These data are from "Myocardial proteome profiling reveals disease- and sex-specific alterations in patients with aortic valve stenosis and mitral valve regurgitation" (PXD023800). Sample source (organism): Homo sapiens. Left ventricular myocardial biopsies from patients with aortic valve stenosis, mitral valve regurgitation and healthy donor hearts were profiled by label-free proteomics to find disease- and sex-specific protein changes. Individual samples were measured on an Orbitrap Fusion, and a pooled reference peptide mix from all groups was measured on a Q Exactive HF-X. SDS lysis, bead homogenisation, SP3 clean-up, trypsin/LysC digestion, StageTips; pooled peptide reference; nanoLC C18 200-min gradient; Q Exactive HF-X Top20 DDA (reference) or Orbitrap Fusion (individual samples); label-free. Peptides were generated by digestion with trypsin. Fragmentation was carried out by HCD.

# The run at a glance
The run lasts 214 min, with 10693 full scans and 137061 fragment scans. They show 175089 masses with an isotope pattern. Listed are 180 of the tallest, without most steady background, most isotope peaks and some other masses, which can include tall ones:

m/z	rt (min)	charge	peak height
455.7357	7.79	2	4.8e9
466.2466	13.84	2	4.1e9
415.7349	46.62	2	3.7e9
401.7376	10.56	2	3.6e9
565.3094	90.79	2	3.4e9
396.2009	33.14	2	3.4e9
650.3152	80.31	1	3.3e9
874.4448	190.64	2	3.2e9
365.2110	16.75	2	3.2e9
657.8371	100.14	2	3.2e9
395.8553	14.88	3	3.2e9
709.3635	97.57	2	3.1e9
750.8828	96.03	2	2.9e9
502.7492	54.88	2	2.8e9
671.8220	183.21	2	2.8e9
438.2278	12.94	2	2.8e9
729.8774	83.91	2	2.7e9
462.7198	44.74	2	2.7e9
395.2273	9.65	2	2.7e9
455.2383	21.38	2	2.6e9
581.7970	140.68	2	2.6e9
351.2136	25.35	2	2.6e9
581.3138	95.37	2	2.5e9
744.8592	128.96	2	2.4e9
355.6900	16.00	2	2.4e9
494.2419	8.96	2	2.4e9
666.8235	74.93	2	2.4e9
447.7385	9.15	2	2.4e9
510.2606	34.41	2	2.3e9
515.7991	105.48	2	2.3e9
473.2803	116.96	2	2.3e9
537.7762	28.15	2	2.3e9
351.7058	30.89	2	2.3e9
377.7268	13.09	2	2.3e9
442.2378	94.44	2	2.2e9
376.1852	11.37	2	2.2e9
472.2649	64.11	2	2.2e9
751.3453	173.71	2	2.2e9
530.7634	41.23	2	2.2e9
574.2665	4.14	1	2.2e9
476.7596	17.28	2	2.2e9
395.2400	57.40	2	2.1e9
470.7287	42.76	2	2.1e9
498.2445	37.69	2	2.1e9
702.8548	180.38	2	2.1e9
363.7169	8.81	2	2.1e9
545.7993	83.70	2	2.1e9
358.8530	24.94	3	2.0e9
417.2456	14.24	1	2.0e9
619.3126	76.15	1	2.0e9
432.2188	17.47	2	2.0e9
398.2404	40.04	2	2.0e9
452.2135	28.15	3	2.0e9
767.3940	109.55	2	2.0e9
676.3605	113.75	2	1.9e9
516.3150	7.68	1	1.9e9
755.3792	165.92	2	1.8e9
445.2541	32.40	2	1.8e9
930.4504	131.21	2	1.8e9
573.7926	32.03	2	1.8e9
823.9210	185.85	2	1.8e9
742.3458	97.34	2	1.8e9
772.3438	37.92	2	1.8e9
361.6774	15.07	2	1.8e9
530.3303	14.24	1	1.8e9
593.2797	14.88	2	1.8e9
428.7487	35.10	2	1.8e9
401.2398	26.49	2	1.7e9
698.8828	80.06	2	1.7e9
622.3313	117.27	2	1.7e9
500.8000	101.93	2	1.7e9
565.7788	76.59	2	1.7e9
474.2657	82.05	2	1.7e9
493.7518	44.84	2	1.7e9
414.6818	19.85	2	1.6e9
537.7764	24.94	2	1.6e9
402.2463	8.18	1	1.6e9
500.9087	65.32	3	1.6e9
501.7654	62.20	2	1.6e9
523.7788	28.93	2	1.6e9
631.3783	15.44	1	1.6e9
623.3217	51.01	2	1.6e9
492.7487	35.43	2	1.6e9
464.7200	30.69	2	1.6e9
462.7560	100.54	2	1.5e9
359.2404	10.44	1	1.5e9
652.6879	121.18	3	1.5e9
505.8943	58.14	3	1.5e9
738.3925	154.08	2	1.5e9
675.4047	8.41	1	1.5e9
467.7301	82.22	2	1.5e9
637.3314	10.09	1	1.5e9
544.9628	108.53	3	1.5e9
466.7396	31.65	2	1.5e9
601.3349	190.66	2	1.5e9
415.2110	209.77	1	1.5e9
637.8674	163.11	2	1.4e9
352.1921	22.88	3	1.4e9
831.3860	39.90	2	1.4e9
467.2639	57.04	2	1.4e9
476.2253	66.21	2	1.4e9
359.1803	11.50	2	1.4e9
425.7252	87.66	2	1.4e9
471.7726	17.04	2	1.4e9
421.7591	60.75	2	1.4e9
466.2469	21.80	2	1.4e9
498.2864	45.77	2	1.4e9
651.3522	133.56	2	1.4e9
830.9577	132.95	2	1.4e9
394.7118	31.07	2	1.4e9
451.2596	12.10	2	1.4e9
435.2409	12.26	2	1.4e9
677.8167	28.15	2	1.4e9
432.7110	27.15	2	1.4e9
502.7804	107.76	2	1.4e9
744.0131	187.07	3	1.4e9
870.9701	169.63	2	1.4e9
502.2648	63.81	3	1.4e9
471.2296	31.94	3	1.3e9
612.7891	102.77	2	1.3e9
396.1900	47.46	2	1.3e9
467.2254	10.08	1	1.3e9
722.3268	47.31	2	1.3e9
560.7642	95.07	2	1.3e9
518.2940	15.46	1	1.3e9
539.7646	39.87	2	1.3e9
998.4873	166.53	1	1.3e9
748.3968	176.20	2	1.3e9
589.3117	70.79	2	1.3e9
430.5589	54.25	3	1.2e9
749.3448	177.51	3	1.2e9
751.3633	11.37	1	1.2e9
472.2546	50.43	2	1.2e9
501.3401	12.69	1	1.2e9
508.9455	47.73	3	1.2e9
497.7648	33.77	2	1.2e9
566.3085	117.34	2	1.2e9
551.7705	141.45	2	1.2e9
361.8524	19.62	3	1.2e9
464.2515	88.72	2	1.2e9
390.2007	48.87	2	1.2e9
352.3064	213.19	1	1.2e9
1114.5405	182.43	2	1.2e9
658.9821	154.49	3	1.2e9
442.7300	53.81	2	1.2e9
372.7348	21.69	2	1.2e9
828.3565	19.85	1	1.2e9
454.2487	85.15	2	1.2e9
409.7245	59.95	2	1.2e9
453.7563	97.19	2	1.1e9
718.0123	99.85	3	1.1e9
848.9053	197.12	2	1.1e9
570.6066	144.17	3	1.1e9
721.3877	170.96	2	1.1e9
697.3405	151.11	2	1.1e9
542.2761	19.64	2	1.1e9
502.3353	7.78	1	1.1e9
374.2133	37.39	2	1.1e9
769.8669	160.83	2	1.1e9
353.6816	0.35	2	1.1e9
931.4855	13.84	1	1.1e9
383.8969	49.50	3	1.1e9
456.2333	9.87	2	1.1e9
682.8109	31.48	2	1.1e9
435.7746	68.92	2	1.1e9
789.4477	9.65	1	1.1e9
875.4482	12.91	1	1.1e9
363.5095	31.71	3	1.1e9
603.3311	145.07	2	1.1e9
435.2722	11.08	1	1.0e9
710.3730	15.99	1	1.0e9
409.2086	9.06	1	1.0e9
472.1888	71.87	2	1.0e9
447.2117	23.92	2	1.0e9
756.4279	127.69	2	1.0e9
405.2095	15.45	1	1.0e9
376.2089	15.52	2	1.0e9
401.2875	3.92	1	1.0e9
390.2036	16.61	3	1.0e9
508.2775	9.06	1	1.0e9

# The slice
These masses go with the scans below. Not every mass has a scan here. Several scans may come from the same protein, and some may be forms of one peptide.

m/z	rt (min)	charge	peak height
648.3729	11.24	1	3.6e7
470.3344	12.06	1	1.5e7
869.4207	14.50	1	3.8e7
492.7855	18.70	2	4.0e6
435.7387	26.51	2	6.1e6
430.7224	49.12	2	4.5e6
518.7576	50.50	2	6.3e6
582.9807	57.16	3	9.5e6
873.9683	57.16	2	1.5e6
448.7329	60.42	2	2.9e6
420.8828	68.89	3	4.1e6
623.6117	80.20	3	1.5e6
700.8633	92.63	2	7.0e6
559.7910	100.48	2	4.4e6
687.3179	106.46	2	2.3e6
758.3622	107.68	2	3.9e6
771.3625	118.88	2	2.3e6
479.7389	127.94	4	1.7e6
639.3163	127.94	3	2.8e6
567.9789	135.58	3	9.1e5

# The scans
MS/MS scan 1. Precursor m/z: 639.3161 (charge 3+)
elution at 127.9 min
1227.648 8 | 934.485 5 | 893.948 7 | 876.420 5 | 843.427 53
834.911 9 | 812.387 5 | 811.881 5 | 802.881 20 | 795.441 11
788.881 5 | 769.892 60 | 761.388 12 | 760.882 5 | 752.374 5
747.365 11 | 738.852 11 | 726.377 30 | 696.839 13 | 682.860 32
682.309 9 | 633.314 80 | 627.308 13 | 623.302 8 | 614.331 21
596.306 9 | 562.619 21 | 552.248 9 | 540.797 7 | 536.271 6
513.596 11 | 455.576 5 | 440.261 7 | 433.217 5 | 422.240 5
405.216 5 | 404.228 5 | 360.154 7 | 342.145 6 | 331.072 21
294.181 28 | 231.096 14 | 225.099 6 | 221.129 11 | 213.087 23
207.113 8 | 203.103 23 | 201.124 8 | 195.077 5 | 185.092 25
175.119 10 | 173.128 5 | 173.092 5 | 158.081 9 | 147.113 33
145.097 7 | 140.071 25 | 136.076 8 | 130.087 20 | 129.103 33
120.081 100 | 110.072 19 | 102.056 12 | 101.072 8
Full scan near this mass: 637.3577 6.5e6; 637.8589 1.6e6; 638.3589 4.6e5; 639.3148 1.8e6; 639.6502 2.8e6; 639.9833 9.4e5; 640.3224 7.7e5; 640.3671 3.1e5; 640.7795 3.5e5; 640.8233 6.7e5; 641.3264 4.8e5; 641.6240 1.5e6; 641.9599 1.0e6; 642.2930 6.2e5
Peptide: ETFSSHFERPYLQFK
How sure: 0.99
Runners-up: n/a
Marked peaks: 120.081 = imm. F | 633.314 = precursor-H2O+++ | 769.892 = y12++ | 843.427 = y13++ | 129.103 = y1-H2O | 147.113 = y1 | 682.860 = y10++ | 726.377 = y11++ | 294.181 = y2 | 213.087 = b2-H2O | 203.103 = a2 | 562.619 = y13+++ | 614.331 = y9++ | 130.087 = y1-NH3 | 802.881 = b13-H2O++ | 110.072 = imm. H | 231.096 = b2 | 102.056 = a1 | 738.852 = b12-H2O++ | 513.596 = y12+++ | 795.441 = y6 | 682.309 = b11-H2O++ | 552.248 = b9-H2O++ | 596.306 = y14+++ | 834.911 = y13-NH3++ | 101.072 = imm. Q | 1227.648 = y9 | 136.076 = imm. Y | 893.948 = y14++ | 360.154 = b3-H2O | 540.797 = y8++ | 225.099 = int(SH) | 812.387 = b13++ 13C | 405.216 = y3-NH3 | 404.228 = y3-H2O | 422.240 = y3 | 811.881 = b13++ | 760.882 = y12-H2O++ | 433.217 = int(FER) | 876.420 = b14-H2O++

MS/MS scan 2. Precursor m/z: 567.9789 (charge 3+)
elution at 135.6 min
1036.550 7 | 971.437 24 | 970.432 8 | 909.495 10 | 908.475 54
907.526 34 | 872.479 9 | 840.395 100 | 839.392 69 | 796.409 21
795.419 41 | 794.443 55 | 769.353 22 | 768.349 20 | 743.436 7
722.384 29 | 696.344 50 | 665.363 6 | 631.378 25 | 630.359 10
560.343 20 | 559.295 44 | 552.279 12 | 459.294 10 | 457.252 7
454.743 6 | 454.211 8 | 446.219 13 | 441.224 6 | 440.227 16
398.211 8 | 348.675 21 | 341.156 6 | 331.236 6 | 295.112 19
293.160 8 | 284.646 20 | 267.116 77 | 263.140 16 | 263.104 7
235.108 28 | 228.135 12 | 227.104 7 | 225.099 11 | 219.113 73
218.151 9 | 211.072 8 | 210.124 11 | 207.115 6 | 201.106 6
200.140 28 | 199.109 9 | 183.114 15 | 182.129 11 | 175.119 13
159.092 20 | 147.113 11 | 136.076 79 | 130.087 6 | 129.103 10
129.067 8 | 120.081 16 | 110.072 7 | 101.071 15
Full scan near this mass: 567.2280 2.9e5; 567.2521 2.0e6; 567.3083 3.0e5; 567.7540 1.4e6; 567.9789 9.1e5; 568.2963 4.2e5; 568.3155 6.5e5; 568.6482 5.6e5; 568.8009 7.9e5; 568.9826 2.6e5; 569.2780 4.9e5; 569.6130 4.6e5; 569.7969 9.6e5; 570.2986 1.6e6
Peptide: no confident match

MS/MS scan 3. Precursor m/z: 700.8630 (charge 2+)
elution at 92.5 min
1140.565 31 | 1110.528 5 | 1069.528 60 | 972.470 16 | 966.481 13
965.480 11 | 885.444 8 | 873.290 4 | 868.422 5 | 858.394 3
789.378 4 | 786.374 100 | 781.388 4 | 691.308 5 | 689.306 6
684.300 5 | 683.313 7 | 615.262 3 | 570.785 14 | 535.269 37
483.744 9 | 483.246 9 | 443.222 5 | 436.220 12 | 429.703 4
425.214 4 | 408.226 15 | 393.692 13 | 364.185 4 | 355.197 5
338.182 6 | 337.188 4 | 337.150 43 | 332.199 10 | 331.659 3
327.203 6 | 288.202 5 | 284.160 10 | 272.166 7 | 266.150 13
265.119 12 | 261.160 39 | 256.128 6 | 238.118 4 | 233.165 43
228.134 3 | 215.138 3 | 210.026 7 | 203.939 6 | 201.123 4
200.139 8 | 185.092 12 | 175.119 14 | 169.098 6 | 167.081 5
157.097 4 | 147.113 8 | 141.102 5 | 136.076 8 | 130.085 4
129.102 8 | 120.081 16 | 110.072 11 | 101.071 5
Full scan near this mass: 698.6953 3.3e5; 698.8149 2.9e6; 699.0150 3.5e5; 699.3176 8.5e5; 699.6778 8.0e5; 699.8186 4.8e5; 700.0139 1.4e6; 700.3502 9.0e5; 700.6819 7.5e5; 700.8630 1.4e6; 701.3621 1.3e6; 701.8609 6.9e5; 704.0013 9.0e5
Peptide: FIAPSVPQQEER
How sure: 0.99
Runners-up: n/a
Marked peaks: 786.374 = y6 | 1069.528 = y9 | 233.165 = a2 | 261.160 = b2 | 535.269 = y9++ | 1140.565 = y10 | 120.081 = imm. F | 972.470 = y8 | 570.785 = y10++ | 175.119 = y1 | 393.692 = y6++ | 266.150 = int(PSV-H2O) | 185.092 = int(PS) | 332.199 = b3 | 284.160 = int(PSV) | 885.444 = y7 | 169.098 = int(AP) | 256.128 = int(APS) | 167.081 = int(PS-H2O) | 355.197 = int(APSV) | 101.071 = imm. Q | 443.222 = y7++ | 868.422 = y7-NH3 | 141.102 = int(AP-CO) | 238.118 = int(APS-H2O) | 157.097 = int(PS-CO)

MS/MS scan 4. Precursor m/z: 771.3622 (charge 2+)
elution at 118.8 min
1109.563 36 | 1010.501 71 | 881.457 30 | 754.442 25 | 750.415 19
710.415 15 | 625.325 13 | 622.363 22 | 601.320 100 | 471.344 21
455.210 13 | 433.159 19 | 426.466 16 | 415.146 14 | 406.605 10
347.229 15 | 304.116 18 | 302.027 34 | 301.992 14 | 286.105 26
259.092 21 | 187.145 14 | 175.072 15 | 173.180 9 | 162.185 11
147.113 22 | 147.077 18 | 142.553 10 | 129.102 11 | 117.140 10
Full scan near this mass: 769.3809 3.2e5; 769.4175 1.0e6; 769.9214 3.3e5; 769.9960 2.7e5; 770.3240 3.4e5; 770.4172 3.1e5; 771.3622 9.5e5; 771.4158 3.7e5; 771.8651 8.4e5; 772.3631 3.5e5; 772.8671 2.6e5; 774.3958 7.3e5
Peptide: SSEEVEMQFQSLK
How sure: 0.99
Runners-up: n/a
Marked peaks: 1010.501 = y8 | 1109.563 = y9 | 881.457 = y7 | 286.105 = b3-H2O | 147.113 = y1 | 622.363 = y5 | 259.092 = int(EE) | 750.415 = y6 | 433.159 = b4 | 147.077 = a2 | 304.116 = b3 | 175.072 = b2 | 347.229 = y3 | 415.146 = b4-H2O | 129.102 = y1-H2O

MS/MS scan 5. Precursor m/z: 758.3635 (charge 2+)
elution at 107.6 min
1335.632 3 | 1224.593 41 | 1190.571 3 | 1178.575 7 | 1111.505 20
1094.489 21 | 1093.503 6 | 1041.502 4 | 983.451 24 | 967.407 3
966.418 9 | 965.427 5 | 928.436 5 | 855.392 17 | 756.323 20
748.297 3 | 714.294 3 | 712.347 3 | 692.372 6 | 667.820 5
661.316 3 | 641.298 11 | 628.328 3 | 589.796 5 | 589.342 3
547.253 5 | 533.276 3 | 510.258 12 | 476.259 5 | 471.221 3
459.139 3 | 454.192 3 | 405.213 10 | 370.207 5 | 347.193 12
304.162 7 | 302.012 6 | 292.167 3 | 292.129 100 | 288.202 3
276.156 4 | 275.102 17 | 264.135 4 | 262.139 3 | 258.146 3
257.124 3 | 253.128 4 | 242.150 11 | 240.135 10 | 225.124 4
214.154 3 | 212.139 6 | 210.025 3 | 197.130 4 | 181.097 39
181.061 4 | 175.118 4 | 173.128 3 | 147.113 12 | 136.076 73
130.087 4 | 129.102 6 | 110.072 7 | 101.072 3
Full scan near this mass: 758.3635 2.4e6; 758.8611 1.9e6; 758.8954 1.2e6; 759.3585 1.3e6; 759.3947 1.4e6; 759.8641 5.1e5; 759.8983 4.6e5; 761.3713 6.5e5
Peptide: YQIQQVDMYAEK
How sure: 0.99
Runners-up: n/a
Marked peaks: 292.129 = b2 | 136.076 = imm. Y | 1224.593 = y10 | 983.451 = y8 | 1094.489 = y9-NH3 | 756.323 = y6 | 1111.505 = y9 | 275.102 = b2-NH3 | 855.392 = y7 | 510.258 = y4 | 147.113 = y1 | 347.193 = y3 | 242.150 = int(QI) | 641.298 = y5 | 405.213 = b3 | 966.418 = y8-NH3 | 129.102 = y1-H2O | 1093.503 = y9-H2O | 547.253 = y9-H2O++ | 667.820 = y11-H2O++ | 370.207 = int(QIQ) | 130.087 = y1-NH3 | 264.135 = a2 | 276.156 = y2 | 533.276 = b4 | 258.146 = y2-H2O | 1335.632 = y11-NH3 | 471.221 = int(QQVD) | 214.154 = int(QI-CO) | 257.124 = int(QQ) | 101.072 = imm. Q

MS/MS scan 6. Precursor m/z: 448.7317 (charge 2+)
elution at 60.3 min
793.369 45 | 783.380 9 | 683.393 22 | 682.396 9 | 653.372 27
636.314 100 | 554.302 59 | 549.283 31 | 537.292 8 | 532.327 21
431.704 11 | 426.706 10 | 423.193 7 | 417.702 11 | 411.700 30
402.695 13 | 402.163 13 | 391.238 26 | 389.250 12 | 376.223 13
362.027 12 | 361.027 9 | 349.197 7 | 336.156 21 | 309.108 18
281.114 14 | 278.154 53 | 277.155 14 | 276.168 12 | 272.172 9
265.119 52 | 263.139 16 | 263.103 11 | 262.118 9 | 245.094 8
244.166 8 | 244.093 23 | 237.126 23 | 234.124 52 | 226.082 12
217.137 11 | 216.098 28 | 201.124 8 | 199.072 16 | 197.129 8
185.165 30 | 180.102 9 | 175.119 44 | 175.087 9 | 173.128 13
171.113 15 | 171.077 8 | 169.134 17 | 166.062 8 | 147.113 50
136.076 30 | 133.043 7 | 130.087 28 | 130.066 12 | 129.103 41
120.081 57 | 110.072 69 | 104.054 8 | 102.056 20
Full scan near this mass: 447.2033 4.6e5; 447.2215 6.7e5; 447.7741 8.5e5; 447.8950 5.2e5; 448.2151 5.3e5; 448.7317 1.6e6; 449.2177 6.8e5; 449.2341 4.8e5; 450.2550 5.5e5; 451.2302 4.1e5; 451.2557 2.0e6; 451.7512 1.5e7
Peptide: NEVYLMK
How sure: 0.95
Runners-up: n/a
Marked peaks: 554.302 = y4 | 278.154 = y2 | 147.113 = y1 | 129.103 = y1-H2O | 136.076 = imm. Y | 216.098 = a2 | 130.087 = y1-NH3 | 653.372 = y5 | 391.238 = y3 | 244.093 = b2 | 102.056 = imm. E | 376.223 = int(VYL) | 226.082 = b2-H2O | 104.054 = imm. M

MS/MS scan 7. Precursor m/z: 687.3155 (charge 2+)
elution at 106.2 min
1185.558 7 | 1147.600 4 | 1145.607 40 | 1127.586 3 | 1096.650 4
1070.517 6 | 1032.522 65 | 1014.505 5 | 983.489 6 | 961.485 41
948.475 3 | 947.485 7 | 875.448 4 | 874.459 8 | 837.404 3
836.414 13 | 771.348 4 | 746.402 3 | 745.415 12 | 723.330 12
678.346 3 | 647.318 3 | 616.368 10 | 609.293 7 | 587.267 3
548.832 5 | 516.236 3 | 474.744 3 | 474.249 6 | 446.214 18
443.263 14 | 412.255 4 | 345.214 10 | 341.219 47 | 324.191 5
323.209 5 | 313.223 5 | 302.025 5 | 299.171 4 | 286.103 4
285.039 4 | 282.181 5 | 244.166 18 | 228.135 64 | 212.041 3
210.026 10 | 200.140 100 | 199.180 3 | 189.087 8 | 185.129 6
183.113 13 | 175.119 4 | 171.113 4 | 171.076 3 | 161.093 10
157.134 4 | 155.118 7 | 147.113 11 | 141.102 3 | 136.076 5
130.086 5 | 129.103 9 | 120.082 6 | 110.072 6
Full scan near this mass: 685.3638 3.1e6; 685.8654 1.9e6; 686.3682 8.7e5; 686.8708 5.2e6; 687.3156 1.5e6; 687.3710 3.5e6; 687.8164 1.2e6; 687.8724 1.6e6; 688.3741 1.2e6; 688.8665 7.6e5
Peptide: TSDSFLNYPSDK
How sure: 0.90
Runners-up: n/a
Marked peaks: 836.414 = y7 | 723.330 = y6 | 147.113 = y1 | 161.093 = a2 | 129.103 = y1-H2O | 189.087 = b2 | 609.293 = y5 | 1185.558 = y10 | 1070.517 = y9 | 120.082 = imm. F | 983.489 = y8 | 130.086 = y1-NH3 | 136.076 = imm. Y | 286.103 = b3-H2O | 171.076 = b2-H2O

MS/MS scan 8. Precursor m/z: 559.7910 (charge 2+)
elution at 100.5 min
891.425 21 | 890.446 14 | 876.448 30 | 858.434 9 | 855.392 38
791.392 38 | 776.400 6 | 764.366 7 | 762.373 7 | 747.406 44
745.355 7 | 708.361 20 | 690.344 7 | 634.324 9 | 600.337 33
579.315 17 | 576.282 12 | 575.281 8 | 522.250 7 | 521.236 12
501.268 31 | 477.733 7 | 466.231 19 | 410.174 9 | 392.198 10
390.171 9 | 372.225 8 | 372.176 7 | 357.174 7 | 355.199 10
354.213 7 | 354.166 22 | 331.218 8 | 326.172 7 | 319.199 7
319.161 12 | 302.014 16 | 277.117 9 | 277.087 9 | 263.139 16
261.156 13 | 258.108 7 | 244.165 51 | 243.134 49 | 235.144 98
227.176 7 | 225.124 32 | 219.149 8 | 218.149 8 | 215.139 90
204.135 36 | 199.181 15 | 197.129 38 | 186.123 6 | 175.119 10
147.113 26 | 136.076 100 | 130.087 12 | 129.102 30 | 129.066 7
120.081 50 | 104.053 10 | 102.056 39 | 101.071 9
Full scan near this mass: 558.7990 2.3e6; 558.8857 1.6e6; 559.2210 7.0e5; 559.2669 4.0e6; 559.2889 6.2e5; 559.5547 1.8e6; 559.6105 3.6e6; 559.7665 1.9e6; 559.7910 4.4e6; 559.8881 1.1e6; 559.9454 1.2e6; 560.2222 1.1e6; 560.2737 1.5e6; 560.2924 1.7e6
Peptide: ELEFVEQPK
How sure: 0.99
Runners-up: n/a
Marked peaks: 215.139 = a2 | 244.165 = y2 | 120.081 = imm. F | 243.134 = b2 | 747.406 = y6 | 102.056 = a1 | 600.337 = y5 | 225.124 = b2-H2O | 501.268 = y4 | 129.102 = y1-H2O | 876.448 = y7 | 147.113 = y1 | 354.166 = b3-H2O | 130.087 = y1-NH3 | 355.199 = y3-NH3 | 858.434 = y7-H2O | 101.071 = imm. Q | 277.117 = int(EF) | 372.225 = y3 | 372.176 = b3 | 258.108 = int(EQ) | 354.213 = y3-H2O
Probably co-isolated: YVM[+15.9949]ELFDGK, charge 2, m/z 559.27; its peaks: 204.135 = y2 | 263.139 = b2 | 319.161 = y3 | 410.174 = b3 | 466.231 = y4 | 579.315 = y5 | 708.361 = y6 | 855.392 = y7

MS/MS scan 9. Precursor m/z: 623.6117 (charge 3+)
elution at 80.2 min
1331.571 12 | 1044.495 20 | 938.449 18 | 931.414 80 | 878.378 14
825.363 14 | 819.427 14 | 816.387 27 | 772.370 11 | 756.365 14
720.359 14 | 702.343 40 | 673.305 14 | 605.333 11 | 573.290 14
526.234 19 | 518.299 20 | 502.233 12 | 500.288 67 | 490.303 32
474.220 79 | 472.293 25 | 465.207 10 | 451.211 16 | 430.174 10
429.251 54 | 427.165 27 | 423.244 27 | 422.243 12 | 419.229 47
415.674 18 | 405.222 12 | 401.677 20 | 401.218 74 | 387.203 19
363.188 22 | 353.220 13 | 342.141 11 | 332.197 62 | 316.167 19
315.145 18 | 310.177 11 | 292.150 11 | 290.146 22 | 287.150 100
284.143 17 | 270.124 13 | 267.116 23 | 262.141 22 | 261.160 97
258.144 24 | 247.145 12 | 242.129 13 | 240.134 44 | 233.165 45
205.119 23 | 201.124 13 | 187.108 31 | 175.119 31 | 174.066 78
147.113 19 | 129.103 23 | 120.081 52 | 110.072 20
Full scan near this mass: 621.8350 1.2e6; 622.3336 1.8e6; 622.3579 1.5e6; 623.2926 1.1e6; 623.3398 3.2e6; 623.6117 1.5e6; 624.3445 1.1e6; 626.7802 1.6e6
Peptide: ISAEHPESMMSEVHER
How sure: 0.90
Runners-up: n/a
Marked peaks: 175.119 = y1 | 110.072 = imm. H | 878.378 = y15++ | 756.365 = y6 | 201.124 = b2 | 1331.571 = y11

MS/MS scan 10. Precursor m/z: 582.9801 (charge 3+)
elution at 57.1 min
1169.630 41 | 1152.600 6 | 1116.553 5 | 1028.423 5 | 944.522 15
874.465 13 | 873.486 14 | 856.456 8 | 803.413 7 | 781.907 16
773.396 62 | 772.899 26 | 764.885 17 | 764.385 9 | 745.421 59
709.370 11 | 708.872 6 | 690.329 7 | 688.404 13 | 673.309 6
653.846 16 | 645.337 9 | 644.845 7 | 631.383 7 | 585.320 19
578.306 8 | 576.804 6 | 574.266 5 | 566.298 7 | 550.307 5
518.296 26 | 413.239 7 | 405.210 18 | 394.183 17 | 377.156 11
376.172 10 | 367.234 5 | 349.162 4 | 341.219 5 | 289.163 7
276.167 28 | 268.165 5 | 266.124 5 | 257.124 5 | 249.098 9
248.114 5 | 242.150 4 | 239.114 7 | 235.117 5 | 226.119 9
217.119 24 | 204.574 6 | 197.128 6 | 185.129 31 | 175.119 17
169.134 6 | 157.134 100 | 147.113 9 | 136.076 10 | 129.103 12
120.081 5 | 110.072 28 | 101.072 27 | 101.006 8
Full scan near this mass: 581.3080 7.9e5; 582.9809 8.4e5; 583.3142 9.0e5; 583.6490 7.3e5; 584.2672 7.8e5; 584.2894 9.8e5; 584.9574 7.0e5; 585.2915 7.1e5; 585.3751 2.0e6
Peptide: ALQQHPQAQGGLLETR
How sure: 0.99
Runners-up: n/a
Marked peaks: 157.134 = a2 | 773.396 = y14-NH3++ | 745.421 = y7 | 1169.630 = y11 | 185.129 = b2 | 110.072 = imm. H | 276.167 = y2 | 101.072 = imm. Q | 518.296 = y4 | 772.899 = y14-H2O++ | 585.320 = y11++ | 405.210 = y3 | 175.119 = y1 | 394.183 = int(QQH) | 653.846 = y12++ | 781.907 = y14++ | 944.522 = y9 | 873.486 = y8 | 688.404 = y6 | 874.465 = b8 | 709.370 = y13-NH3++ | 645.337 = y12-NH3++ | 226.119 = int(PQ) | 856.456 = b8-H2O | 578.306 = b5 | 413.239 = int(GLLE) | 644.845 = y12-H2O++ | 803.413 = b7 | 631.383 = y5 | 708.872 = y13-H2O++ | 576.804 = y11-NH3++ | 1152.600 = y11-NH3 | 257.124 = int(QQ) | 1116.553 = b11 | 266.124 = int(QH) | 550.307 = a5 | 341.219 = int(GGLL) | 242.150 = int(LQ)

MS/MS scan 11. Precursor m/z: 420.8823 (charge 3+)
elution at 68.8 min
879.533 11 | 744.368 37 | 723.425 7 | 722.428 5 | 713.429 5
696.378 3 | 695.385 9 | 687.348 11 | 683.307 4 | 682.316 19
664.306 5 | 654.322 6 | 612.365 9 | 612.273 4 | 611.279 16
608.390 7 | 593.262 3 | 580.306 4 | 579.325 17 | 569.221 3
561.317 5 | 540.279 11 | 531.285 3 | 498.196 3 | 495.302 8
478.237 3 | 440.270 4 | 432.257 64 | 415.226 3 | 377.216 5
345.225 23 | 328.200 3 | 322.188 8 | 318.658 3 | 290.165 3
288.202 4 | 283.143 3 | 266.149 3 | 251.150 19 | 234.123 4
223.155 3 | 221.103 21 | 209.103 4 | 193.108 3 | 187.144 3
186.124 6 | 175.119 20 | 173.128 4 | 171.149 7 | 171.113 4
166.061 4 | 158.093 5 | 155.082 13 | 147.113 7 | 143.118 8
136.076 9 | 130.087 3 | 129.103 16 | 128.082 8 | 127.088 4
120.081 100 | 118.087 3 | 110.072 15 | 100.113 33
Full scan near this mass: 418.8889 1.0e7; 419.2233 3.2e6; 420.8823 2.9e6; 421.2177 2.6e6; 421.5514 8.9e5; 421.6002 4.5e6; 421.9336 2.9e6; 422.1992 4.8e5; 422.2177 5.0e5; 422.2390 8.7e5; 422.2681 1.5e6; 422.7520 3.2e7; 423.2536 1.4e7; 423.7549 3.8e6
Peptide: LHASSDAFSGLR
How sure: 0.99
Runners-up: n/a
Marked peaks: 120.081 = imm. F | 432.257 = y4 | 345.225 = y3 | 175.119 = y1 | 251.150 = b2 | 682.316 = b7 | 579.325 = y5 | 611.279 = b6 | 110.072 = imm. H | 322.188 = b3 | 143.118 = int(GL-CO) | 654.322 = a7 | 561.317 = y5-H2O | 158.093 = y1-NH3 | 664.306 = b7-H2O | 209.103 = int(HA) | 288.202 = y2 | 171.113 = int(GL) | 223.155 = a2 | 328.200 = y3-NH3 | 415.226 = y4-NH3 | 478.237 = b5-H2O | 290.165 = y5++

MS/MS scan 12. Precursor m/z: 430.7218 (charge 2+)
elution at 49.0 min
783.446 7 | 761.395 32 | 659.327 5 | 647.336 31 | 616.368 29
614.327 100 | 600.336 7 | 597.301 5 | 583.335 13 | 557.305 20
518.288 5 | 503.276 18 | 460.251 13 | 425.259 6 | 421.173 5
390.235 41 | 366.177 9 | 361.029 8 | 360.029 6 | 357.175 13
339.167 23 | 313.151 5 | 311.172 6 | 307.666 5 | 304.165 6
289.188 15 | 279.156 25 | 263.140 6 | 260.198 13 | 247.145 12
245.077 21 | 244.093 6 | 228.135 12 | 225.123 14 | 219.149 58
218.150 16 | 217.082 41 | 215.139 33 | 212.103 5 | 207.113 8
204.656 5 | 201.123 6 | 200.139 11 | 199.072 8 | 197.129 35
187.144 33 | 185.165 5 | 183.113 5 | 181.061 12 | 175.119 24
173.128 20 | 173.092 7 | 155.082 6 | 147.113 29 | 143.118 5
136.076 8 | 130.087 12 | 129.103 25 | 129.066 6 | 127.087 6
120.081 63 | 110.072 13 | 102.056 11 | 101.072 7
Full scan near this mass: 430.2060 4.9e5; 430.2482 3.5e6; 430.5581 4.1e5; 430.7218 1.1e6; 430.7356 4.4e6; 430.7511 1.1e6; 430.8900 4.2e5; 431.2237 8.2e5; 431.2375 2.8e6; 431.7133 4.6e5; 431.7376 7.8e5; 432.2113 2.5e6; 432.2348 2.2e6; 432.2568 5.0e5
Peptide: DEINELK
How sure: 0.90
Runners-up: n/a
Marked peaks: 217.082 = a2 | 147.113 = y1 | 616.368 = y5 | 129.103 = y1-H2O | 245.077 = b2 | 260.198 = y2 | 130.087 = y1-NH3 | 102.056 = imm. E
Probably co-isolated: VFGPGVER, charge 2, m/z 430.74; its peaks: 175.119 = y1 | 247.145 = b2 | 304.165 = b3 | 460.251 = y4 | 557.305 = b6 | 614.327 = y6 | 761.395 = y7

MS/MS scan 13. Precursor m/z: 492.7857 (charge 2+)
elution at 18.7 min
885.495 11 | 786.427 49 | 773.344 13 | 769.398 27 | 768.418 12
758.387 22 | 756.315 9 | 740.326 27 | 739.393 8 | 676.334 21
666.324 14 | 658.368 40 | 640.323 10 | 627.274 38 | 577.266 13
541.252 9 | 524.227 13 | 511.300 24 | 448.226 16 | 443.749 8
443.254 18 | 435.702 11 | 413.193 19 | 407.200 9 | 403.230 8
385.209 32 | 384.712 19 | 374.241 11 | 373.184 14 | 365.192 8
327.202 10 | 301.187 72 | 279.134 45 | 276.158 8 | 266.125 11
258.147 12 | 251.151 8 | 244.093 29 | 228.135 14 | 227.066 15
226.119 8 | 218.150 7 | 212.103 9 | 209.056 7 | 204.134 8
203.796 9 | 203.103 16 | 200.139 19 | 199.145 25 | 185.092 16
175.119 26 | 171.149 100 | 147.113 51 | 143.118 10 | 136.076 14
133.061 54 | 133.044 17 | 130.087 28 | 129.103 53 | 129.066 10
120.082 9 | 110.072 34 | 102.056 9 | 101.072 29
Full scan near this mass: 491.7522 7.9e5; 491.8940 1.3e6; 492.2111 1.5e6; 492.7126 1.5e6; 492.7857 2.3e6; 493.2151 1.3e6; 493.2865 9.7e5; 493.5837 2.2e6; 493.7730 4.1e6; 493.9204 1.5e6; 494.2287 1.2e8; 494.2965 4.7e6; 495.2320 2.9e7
Peptide: VVQFHQVK
How sure: 0.99
Runners-up: n/a
Marked peaks: 171.149 = a2 | 129.103 = y1-H2O | 147.113 = y1 | 786.427 = y6 | 658.368 = y5 | 110.072 = imm. H | 101.072 = imm. Q | 130.087 = y1-NH3 | 769.398 = y6-NH3 | 199.145 = b2 | 511.300 = y4 | 413.193 = int(QFH) | 443.254 = y7++ | 374.241 = y3 | 885.495 = y7 | 327.202 = b3 | 541.252 = int(QFHQ) | 120.082 = imm. F | 365.192 = int(HQV) | 739.393 = b6
Probably co-isolated: DQYEM[+15.9949]PGK, charge 2, m/z 492.21; its peaks: 204.134 = y2 | 244.093 = b2 | 301.187 = y3 | 448.226 = y4 | 577.266 = y5 | 740.326 = y6

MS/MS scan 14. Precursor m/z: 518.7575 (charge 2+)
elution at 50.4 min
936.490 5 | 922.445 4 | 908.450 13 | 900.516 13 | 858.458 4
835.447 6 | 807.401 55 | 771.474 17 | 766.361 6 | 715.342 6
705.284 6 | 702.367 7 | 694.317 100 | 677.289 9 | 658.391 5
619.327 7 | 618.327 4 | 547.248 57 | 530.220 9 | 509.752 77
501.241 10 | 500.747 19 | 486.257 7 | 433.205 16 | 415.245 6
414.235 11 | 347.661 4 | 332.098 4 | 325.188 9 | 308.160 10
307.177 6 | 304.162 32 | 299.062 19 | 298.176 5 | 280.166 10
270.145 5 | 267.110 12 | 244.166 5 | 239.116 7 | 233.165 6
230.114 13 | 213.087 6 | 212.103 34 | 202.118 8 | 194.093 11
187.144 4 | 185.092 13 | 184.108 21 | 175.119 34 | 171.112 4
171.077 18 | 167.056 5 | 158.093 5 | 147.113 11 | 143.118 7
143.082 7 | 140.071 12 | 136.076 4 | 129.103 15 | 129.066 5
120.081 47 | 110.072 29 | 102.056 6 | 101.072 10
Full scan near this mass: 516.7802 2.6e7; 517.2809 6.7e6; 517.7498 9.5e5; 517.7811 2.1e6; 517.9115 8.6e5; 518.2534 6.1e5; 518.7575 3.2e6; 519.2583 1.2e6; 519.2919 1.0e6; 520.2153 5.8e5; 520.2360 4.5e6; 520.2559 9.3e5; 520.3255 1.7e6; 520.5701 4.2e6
Peptide: QTIFNEER
How sure: 0.99
Runners-up: n/a
Marked peaks: 694.317 = y5 | 509.752 = precursor-H2O++ | 547.248 = y4 | 807.401 = y6 | 120.081 = imm. F | 212.103 = b2-H2O | 175.119 = y1 | 304.162 = y2 | 433.205 = y3 | 230.114 = b2 | 908.450 = y7 | 101.072 = a1 | 677.289 = y5-NH3 | 530.220 = y4-NH3 | 325.188 = b3-H2O | 202.118 = a2 | 213.087 = b2-NH3 | 102.056 = imm. E | 715.342 = b6-H2O | 158.093 = y1-NH3 | 347.661 = y5++

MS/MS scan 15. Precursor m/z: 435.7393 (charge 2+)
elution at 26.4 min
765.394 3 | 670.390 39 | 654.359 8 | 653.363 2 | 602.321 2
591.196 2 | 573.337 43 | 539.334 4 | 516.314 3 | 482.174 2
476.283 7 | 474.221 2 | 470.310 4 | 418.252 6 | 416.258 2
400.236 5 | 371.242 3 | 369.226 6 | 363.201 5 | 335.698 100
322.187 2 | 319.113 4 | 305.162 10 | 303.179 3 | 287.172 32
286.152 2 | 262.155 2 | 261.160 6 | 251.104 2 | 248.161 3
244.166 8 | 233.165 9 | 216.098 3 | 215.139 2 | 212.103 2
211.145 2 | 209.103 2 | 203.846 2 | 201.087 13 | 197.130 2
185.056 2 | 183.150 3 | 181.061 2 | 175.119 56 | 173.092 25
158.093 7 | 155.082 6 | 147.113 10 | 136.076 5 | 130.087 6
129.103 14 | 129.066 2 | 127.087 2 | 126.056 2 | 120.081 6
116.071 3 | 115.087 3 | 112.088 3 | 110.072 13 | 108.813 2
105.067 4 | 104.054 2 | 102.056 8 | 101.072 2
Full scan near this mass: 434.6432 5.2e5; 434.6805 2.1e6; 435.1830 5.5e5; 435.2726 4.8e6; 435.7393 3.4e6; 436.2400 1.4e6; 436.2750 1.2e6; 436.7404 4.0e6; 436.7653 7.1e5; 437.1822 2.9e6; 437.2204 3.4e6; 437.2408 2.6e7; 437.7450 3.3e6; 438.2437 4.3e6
Peptide: AEPPLTSR
How sure: 0.99
Runners-up: n/a
Marked peaks: 335.698 = y6++ | 175.119 = y1 | 573.337 = y5 | 670.390 = y6 | 287.172 = y5++ | 173.092 = a2 | 201.087 = b2 | 102.056 = imm. E | 158.093 = y1-NH3 | 476.283 = y4 | 363.201 = y3 | 183.150 = int(PL-CO) | 112.088 = imm. R-NH3 | 215.139 = int(LT) | 211.145 = int(PL) | 197.130 = int(LT-H2O) | 653.363 = y6-NH3

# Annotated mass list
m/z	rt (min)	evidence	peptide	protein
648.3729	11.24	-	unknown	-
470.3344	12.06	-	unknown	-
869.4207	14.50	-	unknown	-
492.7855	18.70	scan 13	VVQFHQVK	CCDC141
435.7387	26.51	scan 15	AEPPLTSR	CCDC141
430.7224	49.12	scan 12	DEINELK	CCDC141
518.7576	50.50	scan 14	QTIFNEER	CCDC141
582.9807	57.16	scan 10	ALQQHPQAQGGLLETR	CCDC141
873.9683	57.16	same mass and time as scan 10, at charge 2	ALQQHPQAQGGLLETR	CCDC141
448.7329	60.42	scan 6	NEVYLMK	CCDC141
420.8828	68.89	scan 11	LHASSDAFSGLR	CCDC141
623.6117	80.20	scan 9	ISAEHPESMMSEVHER	CCDC141
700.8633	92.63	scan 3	FIAPSVPQQEER	CCDC141
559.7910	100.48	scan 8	ELEFVEQPK	CCDC141
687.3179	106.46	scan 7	TSDSFLNYPSDK	CCDC141
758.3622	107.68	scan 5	YQIQQVDMYAEK	CCDC141
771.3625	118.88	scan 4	SSEEVEMQFQSLK	CCDC141
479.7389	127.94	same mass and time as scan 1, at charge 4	ETFSSHFERPYLQFK	CCDC141
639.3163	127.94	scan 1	ETFSSHFERPYLQFK	CCDC141
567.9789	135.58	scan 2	unknown	-

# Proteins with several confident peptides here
- Scans 1, 3, 4, 5, 6, 7, 8, 9, 10, 11, 12, 13, 14 and 15: 14 peptides of Coiled-coil domain-containing protein 141 (CCDC141, Q6ZP82). These scans cover residues 570-582, 644-650, 789-796, 807-815, 904-910, 942-953, 968-979, 1058-1069, 1149-1156, 1281-1303, 1315-1346 and 1362-1373 of its 1530 residues.